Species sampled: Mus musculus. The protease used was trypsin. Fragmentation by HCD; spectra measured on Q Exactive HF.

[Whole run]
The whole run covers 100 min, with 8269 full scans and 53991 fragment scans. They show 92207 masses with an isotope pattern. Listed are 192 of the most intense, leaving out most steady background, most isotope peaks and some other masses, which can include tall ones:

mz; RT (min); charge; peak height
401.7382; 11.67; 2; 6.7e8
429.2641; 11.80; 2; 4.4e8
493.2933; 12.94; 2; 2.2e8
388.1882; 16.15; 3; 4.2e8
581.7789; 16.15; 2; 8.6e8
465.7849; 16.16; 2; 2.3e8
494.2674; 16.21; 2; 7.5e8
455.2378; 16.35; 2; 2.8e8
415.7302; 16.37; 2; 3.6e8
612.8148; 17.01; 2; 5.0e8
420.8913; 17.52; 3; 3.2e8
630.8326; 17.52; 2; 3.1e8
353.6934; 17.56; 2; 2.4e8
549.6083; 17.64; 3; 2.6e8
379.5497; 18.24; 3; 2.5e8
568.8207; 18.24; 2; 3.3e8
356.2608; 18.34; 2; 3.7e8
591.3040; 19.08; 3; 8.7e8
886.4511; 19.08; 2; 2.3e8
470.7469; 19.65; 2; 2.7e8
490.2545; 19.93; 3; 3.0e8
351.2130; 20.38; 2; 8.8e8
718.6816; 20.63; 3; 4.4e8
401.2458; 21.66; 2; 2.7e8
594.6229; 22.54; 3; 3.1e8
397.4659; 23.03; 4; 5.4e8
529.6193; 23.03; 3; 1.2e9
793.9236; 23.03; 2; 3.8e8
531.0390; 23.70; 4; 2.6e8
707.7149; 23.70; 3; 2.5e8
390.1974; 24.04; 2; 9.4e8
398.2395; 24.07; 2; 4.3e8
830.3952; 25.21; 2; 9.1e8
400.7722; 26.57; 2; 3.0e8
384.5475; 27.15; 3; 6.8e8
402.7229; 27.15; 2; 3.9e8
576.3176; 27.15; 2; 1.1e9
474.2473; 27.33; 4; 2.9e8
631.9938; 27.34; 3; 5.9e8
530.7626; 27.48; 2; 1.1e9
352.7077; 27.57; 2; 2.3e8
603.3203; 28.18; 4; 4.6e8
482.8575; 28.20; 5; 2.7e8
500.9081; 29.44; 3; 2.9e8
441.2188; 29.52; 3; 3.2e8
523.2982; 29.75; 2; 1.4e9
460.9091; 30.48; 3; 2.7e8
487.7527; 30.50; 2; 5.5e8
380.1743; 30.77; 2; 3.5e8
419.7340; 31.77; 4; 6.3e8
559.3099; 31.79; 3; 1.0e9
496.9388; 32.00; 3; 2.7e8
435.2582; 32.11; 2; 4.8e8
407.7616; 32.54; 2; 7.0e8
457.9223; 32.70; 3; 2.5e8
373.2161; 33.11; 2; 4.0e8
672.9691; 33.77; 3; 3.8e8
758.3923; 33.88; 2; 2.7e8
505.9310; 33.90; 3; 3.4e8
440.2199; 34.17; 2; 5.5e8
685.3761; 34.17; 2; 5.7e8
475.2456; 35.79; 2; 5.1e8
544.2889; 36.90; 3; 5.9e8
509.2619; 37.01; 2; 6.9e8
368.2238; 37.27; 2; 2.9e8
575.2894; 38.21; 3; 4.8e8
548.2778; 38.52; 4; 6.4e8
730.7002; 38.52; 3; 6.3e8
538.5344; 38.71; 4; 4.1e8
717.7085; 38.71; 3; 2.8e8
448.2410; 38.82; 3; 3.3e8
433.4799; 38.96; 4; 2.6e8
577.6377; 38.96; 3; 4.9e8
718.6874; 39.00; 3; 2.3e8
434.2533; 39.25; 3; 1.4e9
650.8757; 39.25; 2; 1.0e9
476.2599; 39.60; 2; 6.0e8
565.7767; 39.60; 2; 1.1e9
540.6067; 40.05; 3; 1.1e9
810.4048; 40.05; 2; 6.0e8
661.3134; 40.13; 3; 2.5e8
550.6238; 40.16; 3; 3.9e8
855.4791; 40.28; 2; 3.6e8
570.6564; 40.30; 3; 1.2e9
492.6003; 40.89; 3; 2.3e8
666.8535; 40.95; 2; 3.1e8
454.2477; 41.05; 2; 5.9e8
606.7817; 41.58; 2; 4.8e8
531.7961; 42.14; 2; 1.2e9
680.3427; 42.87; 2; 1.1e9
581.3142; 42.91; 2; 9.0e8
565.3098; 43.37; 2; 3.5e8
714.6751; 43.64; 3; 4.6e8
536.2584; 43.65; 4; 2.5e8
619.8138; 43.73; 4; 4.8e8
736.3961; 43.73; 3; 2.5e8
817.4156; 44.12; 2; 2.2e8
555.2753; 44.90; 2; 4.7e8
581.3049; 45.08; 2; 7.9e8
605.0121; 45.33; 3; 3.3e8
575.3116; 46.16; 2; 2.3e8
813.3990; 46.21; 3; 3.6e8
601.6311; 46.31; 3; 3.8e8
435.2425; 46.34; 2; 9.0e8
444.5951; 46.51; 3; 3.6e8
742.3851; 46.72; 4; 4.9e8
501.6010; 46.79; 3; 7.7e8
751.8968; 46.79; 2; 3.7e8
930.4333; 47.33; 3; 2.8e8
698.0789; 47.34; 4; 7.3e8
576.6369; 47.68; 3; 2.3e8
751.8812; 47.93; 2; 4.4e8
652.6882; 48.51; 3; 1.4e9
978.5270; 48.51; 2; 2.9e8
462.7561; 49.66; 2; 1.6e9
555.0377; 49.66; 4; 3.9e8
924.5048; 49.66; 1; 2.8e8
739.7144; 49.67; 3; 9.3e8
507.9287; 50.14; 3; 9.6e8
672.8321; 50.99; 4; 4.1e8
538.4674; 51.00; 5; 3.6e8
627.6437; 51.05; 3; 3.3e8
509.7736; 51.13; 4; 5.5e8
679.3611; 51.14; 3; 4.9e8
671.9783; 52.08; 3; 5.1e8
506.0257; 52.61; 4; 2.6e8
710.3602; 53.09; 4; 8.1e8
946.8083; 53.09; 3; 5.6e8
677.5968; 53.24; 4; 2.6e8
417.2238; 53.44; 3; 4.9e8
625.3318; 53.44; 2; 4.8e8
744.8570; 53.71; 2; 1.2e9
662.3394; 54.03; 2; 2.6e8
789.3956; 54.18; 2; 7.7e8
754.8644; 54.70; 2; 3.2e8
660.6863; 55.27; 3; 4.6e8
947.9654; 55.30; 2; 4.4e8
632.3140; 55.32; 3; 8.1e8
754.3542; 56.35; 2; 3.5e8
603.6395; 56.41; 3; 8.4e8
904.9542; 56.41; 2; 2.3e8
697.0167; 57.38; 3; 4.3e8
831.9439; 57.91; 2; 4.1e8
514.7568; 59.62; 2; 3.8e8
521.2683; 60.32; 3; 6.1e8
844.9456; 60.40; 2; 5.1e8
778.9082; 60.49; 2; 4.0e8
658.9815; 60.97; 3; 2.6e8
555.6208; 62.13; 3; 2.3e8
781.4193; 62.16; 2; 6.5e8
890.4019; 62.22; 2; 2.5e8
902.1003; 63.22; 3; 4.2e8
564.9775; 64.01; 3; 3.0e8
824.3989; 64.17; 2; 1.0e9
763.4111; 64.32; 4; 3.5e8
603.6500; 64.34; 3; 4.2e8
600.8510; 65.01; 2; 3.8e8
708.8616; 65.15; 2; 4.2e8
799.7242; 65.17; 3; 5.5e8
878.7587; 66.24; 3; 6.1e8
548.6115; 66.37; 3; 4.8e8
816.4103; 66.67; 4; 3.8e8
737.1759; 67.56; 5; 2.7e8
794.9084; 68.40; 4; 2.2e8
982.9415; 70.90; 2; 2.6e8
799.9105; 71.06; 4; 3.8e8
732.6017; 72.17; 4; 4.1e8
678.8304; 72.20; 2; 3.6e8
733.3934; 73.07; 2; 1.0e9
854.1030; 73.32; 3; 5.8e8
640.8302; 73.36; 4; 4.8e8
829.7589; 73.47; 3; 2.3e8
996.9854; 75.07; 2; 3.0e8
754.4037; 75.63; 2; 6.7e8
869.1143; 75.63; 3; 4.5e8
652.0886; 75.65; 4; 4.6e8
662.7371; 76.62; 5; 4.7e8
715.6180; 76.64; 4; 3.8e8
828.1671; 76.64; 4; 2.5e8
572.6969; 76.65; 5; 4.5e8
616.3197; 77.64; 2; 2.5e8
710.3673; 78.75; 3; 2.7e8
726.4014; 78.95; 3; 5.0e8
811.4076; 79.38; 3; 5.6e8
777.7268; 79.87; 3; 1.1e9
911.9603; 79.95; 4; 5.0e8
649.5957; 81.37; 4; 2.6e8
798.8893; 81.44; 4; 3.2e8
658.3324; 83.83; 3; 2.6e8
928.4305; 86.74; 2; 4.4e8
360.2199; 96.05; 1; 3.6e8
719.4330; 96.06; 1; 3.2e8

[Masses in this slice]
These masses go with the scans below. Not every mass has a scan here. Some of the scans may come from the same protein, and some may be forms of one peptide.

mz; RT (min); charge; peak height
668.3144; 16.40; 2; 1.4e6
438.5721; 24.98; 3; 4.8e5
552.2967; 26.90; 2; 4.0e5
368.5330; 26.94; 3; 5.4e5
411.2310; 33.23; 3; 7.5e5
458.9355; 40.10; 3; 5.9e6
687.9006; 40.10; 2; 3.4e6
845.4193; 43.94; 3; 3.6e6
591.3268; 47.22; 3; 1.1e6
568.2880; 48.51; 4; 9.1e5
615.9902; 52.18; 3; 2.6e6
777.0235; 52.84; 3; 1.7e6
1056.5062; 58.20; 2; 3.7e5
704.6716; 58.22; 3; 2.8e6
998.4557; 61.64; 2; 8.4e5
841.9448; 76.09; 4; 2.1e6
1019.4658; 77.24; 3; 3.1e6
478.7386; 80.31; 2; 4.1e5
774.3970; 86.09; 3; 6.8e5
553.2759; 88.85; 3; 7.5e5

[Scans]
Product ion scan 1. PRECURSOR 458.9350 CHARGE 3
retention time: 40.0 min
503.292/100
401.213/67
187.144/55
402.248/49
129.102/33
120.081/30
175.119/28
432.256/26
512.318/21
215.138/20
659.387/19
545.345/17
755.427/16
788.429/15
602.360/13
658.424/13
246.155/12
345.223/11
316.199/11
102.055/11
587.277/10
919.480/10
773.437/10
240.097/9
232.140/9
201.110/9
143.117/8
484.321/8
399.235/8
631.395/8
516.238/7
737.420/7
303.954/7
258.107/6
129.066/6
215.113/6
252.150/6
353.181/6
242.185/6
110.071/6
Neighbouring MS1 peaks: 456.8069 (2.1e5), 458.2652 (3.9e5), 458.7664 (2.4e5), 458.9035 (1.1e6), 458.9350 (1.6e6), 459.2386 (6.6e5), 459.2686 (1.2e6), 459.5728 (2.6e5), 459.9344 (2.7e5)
Peak assignments: 175.119 y1, 232.140 y2, 345.223 y3, 402.248 y4, 503.292 y5, 252.150 y5^2+, 602.360 y6, 919.480 y9, 215.138 b2, 773.437 b7, 215.113 y2-17, 755.427 b7-18, 187.144 a2, 242.185 int LK
Call: TLLKDTTVTGLGR
Certainty: 99%
Protein: Trifunctional enzyme subunit alpha, mitochondrial (Hadha, Q8BMS1)
Probably co-isolated: LRELFEADPER/3 at m/z 458.90, with 399.235 b3, 401.213 y3, 512.318 b4, 516.238 y4, 587.277 y5, 659.387 b5, 788.429 b6

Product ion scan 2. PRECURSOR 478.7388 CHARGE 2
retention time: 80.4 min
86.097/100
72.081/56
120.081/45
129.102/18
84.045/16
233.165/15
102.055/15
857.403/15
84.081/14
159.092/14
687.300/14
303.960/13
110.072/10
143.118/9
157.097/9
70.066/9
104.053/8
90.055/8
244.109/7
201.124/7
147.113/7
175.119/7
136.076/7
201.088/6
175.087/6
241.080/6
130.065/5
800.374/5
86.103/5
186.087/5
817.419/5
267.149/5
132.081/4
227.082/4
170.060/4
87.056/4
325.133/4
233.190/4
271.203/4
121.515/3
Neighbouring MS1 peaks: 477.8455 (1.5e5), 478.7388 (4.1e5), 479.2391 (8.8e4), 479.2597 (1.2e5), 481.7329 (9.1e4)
Peak assignments: 90.055 y1, 241.080 y2, 687.300 y6, 800.374 y7, 857.403 y8, 157.097 b2, 129.102 a2, 72.081 imm V, 84.045 imm E-18, 86.097 imm L/I, 102.055 imm E, 120.081 imm F
Call: VGLGFELEA plus a sodium ion in place of a proton (+21.982 Da), site not determined
Certainty: 55%
Competing matches: something else 45%
Protein: Non-selective voltage-gated ion channel VDAC3 (Vdac3, Q60931), if the peptide is right

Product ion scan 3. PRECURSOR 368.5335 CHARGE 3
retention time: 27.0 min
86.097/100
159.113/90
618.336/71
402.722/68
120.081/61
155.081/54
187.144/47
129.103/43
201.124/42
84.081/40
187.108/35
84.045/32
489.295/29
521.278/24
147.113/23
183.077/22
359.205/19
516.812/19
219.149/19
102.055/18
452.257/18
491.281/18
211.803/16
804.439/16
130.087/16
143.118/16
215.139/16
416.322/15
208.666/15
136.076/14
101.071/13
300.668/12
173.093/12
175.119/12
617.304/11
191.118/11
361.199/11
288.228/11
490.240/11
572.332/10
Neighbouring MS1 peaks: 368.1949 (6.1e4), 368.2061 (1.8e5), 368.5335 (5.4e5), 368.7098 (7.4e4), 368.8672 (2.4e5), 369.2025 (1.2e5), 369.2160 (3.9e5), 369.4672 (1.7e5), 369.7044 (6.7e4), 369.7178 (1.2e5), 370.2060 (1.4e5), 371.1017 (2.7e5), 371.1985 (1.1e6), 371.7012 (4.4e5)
Peak assignments: 147.113 y1, 489.295 y3, 618.336 y4, 359.205 y5^2+, 804.439 y6, 402.722 y6^2+, 452.257 y7^2+, 129.103 y1-18, 130.087 y1-17, 300.668 y4-18^2+, 183.077 b2-18, 102.055 a1, 173.093 a2, 84.045 imm E-18, 84.081 imm K-17
Call: EAVSVEWRK
Certainty: 99%
Protein: Obscurin (Obscn, A2AAJ9)

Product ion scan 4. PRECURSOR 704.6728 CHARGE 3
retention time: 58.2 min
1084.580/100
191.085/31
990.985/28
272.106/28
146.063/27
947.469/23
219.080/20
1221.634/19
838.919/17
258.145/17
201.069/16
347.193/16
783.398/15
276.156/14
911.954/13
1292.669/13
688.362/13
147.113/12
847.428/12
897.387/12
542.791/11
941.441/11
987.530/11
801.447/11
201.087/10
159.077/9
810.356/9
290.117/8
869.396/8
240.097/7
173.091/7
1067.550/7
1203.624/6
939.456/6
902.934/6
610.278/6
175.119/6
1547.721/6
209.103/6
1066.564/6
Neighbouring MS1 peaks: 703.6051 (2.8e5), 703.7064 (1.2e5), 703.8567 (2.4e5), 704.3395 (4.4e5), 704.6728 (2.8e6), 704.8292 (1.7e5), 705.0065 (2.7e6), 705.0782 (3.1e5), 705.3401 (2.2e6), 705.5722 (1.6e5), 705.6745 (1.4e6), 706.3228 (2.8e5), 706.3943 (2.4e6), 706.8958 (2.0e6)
Peak assignments: 147.113 y1, 276.156 y2, 347.193 y3, 688.362 y6, 801.447 y7, 987.530 y8, 1084.580 y9, 542.791 y9^2+, 1221.634 y10, 1292.669 y11, 783.398 y13^2+, 847.428 y14^2+, 911.954 y15^2+, 947.469 y16^2+, 990.985 y17^2+, 219.080 b2, 290.117 b3, 258.145 y2-18, 1066.564 y9-18, 1067.550 y9-17, 1203.624 y10-18, 838.919 y14-17^2+, 201.069 b2-18, 272.106 b3-18, 191.085 a2, 159.077 int SA, 173.091 int AE-28, 201.087 int AE, 209.103 int AH
Call: MSAEQC[Carbamidomethyl]LAHPWLNNLAEK
Certainty: 99%
Protein: Myosin light chain kinase 2, skeletal/cardiac muscle (Mylk2, Q8VCR8)

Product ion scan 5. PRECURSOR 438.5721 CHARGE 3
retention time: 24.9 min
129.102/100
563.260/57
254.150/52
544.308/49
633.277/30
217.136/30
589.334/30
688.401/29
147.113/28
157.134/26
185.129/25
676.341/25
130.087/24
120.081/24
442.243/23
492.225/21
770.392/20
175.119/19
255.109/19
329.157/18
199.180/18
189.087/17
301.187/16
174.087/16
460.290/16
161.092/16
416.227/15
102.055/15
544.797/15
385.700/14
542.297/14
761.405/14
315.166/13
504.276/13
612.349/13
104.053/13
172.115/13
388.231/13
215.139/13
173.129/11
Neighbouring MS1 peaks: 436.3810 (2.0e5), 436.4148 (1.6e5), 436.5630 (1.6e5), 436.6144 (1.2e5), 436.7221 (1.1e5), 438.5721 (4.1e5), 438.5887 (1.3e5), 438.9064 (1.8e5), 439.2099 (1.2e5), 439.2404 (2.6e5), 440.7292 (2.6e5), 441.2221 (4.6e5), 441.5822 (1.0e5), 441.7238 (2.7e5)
Peak assignments: 147.113 y1, 542.297 y4, 770.392 y6, 385.700 y6^2+, 416.227 b4, 129.102 y1-18, 130.087 y1-17, 388.231 a4, 104.053 imm M, 120.081 imm F
Call: RGTTKPMFTFK
Certainty: 90%
Protein: Synaptopodin-2 (Synpo2, Q91YE8)

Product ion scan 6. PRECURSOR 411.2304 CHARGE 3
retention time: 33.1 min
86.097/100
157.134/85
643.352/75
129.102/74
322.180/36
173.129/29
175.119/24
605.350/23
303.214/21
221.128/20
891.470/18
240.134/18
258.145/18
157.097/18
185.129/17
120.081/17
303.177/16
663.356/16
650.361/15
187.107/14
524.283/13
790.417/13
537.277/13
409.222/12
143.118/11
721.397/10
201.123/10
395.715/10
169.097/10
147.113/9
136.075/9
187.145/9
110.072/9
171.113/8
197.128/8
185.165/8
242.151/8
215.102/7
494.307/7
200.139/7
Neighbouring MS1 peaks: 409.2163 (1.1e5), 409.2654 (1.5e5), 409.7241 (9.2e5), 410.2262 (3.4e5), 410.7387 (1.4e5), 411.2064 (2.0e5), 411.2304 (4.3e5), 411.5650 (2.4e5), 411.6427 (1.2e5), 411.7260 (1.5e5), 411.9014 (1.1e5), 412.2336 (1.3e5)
Peak assignments: 175.119 y1, 303.214 y2, 643.352 y5, 322.180 y5^2+, 790.417 y6, 395.715 y6^2+, 891.470 y7, 524.283 y9^2+, 185.129 b2, 242.151 b3, 157.134 a2, 129.102 int GV-28, 143.118 int IG-28, 157.097 int GV, 171.113 int IG, 173.129 int VT-28, 201.123 int VT, 240.134 int GVT-18, 258.145 int GVT, 86.097 imm L/I, 120.081 imm F
Call: AIGVTFPQDKR
Certainty: 99%
Protein: Trans-1,2-dihydrobenzene-1,2-diol dehydrogenase (Dhdh, Q9DBB8)

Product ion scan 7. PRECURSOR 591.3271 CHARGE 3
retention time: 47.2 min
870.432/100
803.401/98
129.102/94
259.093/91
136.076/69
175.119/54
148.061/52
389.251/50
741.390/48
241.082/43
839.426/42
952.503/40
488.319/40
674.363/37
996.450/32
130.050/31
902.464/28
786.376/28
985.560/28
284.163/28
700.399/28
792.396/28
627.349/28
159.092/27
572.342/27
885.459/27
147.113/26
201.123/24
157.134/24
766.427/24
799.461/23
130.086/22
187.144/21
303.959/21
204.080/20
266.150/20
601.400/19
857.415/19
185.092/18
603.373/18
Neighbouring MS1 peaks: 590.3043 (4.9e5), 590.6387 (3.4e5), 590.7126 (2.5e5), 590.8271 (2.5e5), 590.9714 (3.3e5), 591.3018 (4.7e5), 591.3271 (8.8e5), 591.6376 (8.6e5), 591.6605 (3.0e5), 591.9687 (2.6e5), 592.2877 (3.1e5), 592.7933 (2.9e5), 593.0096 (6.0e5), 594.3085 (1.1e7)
Peak assignments: 148.061 y1, 572.342 b6, 700.399 b7, 799.461 b8, 985.560 b9, 130.050 y1-18, 259.093 y2-18, 266.150 int PSV-18, 284.163 int PSV, 159.092 imm W
Call: KSGVTVQVWKPSVVEE
Certainty: 90%
Protein: Synaptopodin-2 (Synpo2, Q91YE8)
Probably co-isolated: VRELENEVENEQKR/3 at m/z 591.30, with 175.119 y1, 627.349 b5, 674.363 y5, 741.390 b6, 803.401 y6, 870.432 b7

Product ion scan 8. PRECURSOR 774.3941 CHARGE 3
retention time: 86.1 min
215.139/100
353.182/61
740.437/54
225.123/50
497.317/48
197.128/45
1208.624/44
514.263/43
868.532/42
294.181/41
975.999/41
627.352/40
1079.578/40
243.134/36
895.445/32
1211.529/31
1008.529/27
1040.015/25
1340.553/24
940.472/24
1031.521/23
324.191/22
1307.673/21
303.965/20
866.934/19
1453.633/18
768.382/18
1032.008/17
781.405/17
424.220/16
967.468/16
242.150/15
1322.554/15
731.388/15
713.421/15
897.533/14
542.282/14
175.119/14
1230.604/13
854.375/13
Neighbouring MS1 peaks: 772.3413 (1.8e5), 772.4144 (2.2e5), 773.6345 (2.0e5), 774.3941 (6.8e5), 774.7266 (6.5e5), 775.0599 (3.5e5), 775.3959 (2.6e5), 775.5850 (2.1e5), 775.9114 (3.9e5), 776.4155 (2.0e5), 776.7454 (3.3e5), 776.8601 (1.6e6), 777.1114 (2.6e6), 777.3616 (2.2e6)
Peak assignments: 294.181 y2, 514.263 y4, 627.352 y5, 740.437 y6, 868.532 y7, 866.934 y14^2+, 940.472 y15^2+, 975.999 y16^2+, 1040.015 y17^2+, 243.134 b2, 1211.529 b10, 1340.553 b11, 1453.633 b12, 967.468 y16-17^2+, 1031.521 y17-17^2+, 225.123 b2-18, 353.182 b3-18, 424.220 b4-18, 1322.554 b11-18, 895.445 b15-18^2+, 215.139 a2, 768.382 prec-18^3+, 242.150 int LQ
Call: ELQAFENIEDEIKLIGYFK with a sodium ion in place of a proton (+21.982 Da) (unlocalised)
Certainty: 90%
Protein: Calsequestrin-1 (Casq1, O09165)

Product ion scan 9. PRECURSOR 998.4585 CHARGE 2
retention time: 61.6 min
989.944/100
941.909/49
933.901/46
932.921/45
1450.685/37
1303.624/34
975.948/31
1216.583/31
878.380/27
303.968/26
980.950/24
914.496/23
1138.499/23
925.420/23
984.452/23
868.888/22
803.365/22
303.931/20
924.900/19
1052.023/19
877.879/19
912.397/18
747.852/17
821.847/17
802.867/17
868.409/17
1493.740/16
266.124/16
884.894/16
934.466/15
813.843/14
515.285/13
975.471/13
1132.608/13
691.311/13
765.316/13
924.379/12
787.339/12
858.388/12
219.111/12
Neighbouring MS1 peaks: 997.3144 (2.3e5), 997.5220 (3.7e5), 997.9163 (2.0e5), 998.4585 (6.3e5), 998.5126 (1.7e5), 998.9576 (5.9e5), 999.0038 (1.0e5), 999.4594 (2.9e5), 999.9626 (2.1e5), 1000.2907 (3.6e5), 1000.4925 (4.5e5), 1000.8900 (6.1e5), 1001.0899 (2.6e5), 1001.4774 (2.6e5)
Peak assignments: none made
Call: none found

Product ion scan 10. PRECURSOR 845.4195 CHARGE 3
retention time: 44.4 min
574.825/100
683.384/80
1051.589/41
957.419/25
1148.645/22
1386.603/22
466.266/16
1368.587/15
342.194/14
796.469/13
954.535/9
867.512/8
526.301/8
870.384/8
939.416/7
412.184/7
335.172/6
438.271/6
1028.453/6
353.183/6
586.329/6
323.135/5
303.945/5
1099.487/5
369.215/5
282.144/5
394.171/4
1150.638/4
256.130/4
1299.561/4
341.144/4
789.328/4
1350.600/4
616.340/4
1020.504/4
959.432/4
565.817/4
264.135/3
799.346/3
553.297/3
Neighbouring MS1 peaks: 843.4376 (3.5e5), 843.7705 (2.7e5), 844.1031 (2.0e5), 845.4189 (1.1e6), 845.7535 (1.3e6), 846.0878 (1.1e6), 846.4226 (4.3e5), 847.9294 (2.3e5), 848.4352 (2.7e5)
Peak assignments: 586.329 y6, 683.384 y7, 342.194 y7^2+, 796.469 y8, 867.512 y9, 954.535 y10, 1051.589 y11, 526.301 y11^2+, 1148.645 y12, 574.825 y12^2+, 1099.487 b11, 1299.561 b13, 1386.603 b14, 565.817 y12-18^2+, 341.144 b4-18, 412.184 b5-18, 1368.587 b14-18, 256.130 int ASP, 264.135 int SPP-18, 282.144 int SPP, 353.183 int ASPP, 369.215 int PSAL, 466.266 int PPSAL
Call: EAGTAPAKEEDEASPPSALPPGLGSR
Certainty: 90%
Protein: MyBP-C slow (Mybpc1, G0YZM8)

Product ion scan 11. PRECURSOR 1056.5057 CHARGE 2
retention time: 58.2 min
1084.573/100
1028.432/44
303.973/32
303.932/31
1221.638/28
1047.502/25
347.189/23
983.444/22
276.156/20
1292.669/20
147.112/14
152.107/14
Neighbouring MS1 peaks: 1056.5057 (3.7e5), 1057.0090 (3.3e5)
The same neutral mass as scan 4, at another charge and at about the same time. Shared peaks include that scan's y1, y2, y3, y9, y10 and y11.
Peak assignments: 147.112 y1, 276.156 y2, 347.189 y3, 1084.573 y9, 1221.638 y10, 1292.669 y11, 1028.432 b9, 983.444 b17^2+, 1047.502 prec-18^2+
Call: MSAEQC[Carbamidomethyl]LAHPWLNNLAEK
Certainty: 90%
Protein: Myosin light chain kinase 2, skeletal/cardiac muscle (Mylk2, Q8VCR8)

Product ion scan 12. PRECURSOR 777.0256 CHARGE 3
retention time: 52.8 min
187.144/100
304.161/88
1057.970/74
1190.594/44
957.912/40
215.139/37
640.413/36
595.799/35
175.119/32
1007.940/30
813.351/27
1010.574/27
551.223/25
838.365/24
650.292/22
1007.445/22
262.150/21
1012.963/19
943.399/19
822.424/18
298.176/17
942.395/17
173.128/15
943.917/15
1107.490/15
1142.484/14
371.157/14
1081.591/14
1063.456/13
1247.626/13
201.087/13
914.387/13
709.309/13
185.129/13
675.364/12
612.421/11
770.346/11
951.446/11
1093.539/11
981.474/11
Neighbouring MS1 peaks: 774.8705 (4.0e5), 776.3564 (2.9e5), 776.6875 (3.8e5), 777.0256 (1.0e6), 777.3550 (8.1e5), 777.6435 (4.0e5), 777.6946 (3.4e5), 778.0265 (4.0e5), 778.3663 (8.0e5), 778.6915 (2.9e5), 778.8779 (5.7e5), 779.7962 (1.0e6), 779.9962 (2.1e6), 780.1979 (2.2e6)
Peak assignments: 175.119 y1, 262.150 y2, 551.223 y4, 650.292 y5, 813.351 y6, 942.395 y7, 1142.484 y9, 914.387 y15^2+, 957.912 y16^2+, 1007.445 y17^2+, 1057.970 y18^2+, 215.139 b2, 298.176 b3-18, 187.144 a2, 201.087 int AE, 943.399 y7 13C, 1007.940 y17^2+ 13C
Call: TLTVSGLREDDAEEYVC[Carbamidomethyl]ESR
Certainty: 99%
Protein: Obscurin (Obscn, A2AAJ9)

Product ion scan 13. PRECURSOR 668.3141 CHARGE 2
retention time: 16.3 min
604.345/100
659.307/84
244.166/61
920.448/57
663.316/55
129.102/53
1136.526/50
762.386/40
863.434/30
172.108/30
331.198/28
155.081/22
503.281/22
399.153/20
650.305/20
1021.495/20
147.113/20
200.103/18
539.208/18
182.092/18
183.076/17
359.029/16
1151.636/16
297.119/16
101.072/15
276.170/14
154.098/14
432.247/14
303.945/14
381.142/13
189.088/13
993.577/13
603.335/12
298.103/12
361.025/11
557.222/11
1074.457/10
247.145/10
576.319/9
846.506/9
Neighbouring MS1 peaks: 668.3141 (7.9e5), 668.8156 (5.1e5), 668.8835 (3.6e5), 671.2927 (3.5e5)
Peak assignments: 147.113 y1, 244.166 y2, 331.198 y3, 432.247 y4, 503.281 y5, 663.316 y6, 762.386 y7, 863.434 y8, 920.448 y9, 1021.495 y10, 1136.526 y11, 200.103 b2, 129.102 y1-18, 182.092 b2-18, 183.076 b2-17, 297.119 b3-18, 298.103 b3-17, 399.153 b4-17, 557.222 b6-17, 1074.457 b11-18, 101.072 a1, 172.108 a2, 659.307 prec-18^2+, 189.088 int TS
Call: QADTGTVC[Carbamidomethyl]ATSPK
Certainty: 99%
Protein: Obscurin (Obscn, A2AAJ9)

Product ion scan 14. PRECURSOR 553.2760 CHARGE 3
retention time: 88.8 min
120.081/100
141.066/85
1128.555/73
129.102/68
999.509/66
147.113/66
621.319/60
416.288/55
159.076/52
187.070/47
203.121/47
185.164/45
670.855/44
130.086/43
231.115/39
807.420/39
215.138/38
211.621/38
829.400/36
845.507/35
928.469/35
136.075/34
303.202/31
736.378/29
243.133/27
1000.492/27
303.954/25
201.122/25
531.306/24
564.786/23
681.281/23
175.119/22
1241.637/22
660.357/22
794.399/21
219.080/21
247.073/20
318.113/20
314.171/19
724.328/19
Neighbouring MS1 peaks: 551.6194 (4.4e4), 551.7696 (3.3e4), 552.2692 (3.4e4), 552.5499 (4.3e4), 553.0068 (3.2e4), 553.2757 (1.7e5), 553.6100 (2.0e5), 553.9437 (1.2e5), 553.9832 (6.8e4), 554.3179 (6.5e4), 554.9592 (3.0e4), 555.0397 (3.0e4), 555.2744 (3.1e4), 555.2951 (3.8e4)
Peak assignments: 147.113 y1, 303.202 y3, 416.288 y4, 531.306 y5, 928.469 y8, 999.509 y9, 1128.555 y10, 564.786 y10^2+, 1241.637 y11, 621.319 y11^2+, 670.855 y12^2+, 736.378 y13^2+, 187.070 b2, 318.113 b3, 829.400 b8, 129.102 y1-18, 130.086 y1-17, 159.076 a2, 203.121 int MV-28, 215.138 int IE-28, 219.080 int DM-28, 231.115 int MV, 243.133 int IE, 247.073 int DM, 314.171 int IEA, 120.081 imm F
Call: ADMVIEAVFEDLGVK, carrying a sodium ion in place of a proton (+21.982 Da) at an undetermined site
Certainty: 90%
Protein: Trifunctional enzyme subunit alpha, mitochondrial (Hadha, Q8BMS1)

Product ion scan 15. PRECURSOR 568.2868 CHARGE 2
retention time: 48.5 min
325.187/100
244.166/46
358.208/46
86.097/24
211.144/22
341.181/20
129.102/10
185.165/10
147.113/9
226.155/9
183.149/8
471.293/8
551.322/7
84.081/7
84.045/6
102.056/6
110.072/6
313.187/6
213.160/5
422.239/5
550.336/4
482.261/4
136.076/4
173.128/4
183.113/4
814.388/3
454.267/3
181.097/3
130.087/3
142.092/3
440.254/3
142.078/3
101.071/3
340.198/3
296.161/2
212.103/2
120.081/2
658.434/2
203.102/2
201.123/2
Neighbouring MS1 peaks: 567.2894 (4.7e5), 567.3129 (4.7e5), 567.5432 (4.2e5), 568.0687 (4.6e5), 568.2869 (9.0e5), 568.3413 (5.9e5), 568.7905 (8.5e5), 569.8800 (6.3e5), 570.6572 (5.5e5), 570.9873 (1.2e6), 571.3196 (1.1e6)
Peak assignments: 147.113 y1, 129.102 y1-18, 130.087 y1-17, 84.045 imm E-18, 84.081 imm K-17, 86.097 imm L/I, 101.071 imm Q, 102.056 imm E
Call: TLDGQITMEK
Certainty: 40%
Competing matches: something else 60%
Protein: Heparan sulfate glucosamine 3-O-sulfotransferase 6 (Hs3st6, Q5GFD5), if the peptide is right

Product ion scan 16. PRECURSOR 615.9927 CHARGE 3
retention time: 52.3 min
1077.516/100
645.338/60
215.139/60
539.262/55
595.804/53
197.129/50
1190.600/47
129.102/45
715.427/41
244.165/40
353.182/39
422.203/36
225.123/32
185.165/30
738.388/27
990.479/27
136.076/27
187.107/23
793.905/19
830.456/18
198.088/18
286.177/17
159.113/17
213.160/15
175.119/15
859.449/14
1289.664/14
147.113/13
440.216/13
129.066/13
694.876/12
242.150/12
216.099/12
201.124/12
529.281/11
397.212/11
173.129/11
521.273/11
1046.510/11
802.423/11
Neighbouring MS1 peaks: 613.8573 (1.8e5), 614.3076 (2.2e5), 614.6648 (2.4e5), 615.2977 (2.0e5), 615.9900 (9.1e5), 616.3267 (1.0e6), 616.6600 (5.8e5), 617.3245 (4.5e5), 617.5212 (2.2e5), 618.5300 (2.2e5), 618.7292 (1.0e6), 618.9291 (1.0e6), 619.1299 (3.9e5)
Peak assignments: 147.113 y1, 244.165 y2, 715.427 y6, 830.456 y7, 990.479 y8, 1077.516 y9, 539.262 y9^2+, 1190.600 y10, 595.804 y10^2+, 1289.664 y11, 645.338 y11^2+, 694.876 y12^2+, 738.388 y13^2+, 802.423 y14^2+, 129.102 y1-18, 793.905 y14-17^2+, 225.123 b2-18, 353.182 b3-18, 440.216 b4-18, 215.139 a2, 159.113 int SV-28, 173.129 int LS-28, 185.165 int VL-28, 187.107 int SV, 198.088 int QS-18, 201.124 int LS, 213.160 int VL, 216.099 int QS, 242.150 int LQ, 286.177 int SVV
Call: ELQSVVLSC[Carbamidomethyl]DFRPAPK
Certainty: 90%
Protein: Obscurin (Obscn, A2AAJ9)

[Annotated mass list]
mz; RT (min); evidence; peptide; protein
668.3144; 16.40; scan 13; QADTGTVC[Carbamidomethyl]ATSPK; Obscn
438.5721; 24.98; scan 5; RGTTKPMFTFK; Synpo2
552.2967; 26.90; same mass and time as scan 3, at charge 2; EAVSVEWRK; Obscn
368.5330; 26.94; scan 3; EAVSVEWRK; Obscn
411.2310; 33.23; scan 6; AIGVTFPQDKR; Dhdh
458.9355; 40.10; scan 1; TLLKDTTVTGLGR; Hadha
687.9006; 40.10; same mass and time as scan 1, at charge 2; TLLKDTTVTGLGR; Hadha
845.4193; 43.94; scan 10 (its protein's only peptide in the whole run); EAGTAPAKEEDEASPPSALPPGLGSR; Mybpc1 (rests on one peptide)
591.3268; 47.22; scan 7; KSGVTVQVWKPSVVEE; Synpo2
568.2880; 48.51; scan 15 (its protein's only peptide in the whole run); TLDGQITMEK (only a guess); Hs3st6, if the peptide is right (rests on one peptide)
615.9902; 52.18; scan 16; ELQSVVLSC[Carbamidomethyl]DFRPAPK; Obscn
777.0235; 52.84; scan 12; TLTVSGLREDDAEEYVC[Carbamidomethyl]ESR; Obscn
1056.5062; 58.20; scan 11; MSAEQC[Carbamidomethyl]LAHPWLNNLAEK; Mylk2
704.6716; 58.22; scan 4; MSAEQC[Carbamidomethyl]LAHPWLNNLAEK; Mylk2
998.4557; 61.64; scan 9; unlabelled; -
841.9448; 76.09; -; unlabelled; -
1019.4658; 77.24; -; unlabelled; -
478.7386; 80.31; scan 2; VGLGFELEA, carrying a sodium ion in place of a proton (+21.982 Da) at an undetermined site (uncertain); Vdac3, if the peptide is right
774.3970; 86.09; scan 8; ELQAFENIEDEIKLIGYFK, carrying a sodium ion in place of a proton (+21.982 Da) at an undetermined site; Casq1
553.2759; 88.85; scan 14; ADMVIEAVFEDLGVK + a sodium ion in place of a proton (+21.982 Da) (site open); Hadha

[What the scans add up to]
- Scans 1 and 14: 2 peptides of Trifunctional enzyme subunit alpha, mitochondrial (Hadha, Q8BMS1). These scans cover residues 387-399 and 441-455 of its 763 residues.
- Scans 3, 12, 13 and 16: 4 peptides of Obscurin (Obscn, A2AAJ9). These scans cover residues 2297-2316, 2914-2929, 3053-3065 and 4950-4958 of its 8886 residues.
- Scans 5 and 7: 2 peptides of Synaptopodin-2 (Synpo2, Q91YE8). These scans cover residues 682-692 and 1072-1087 of its 1087 residues.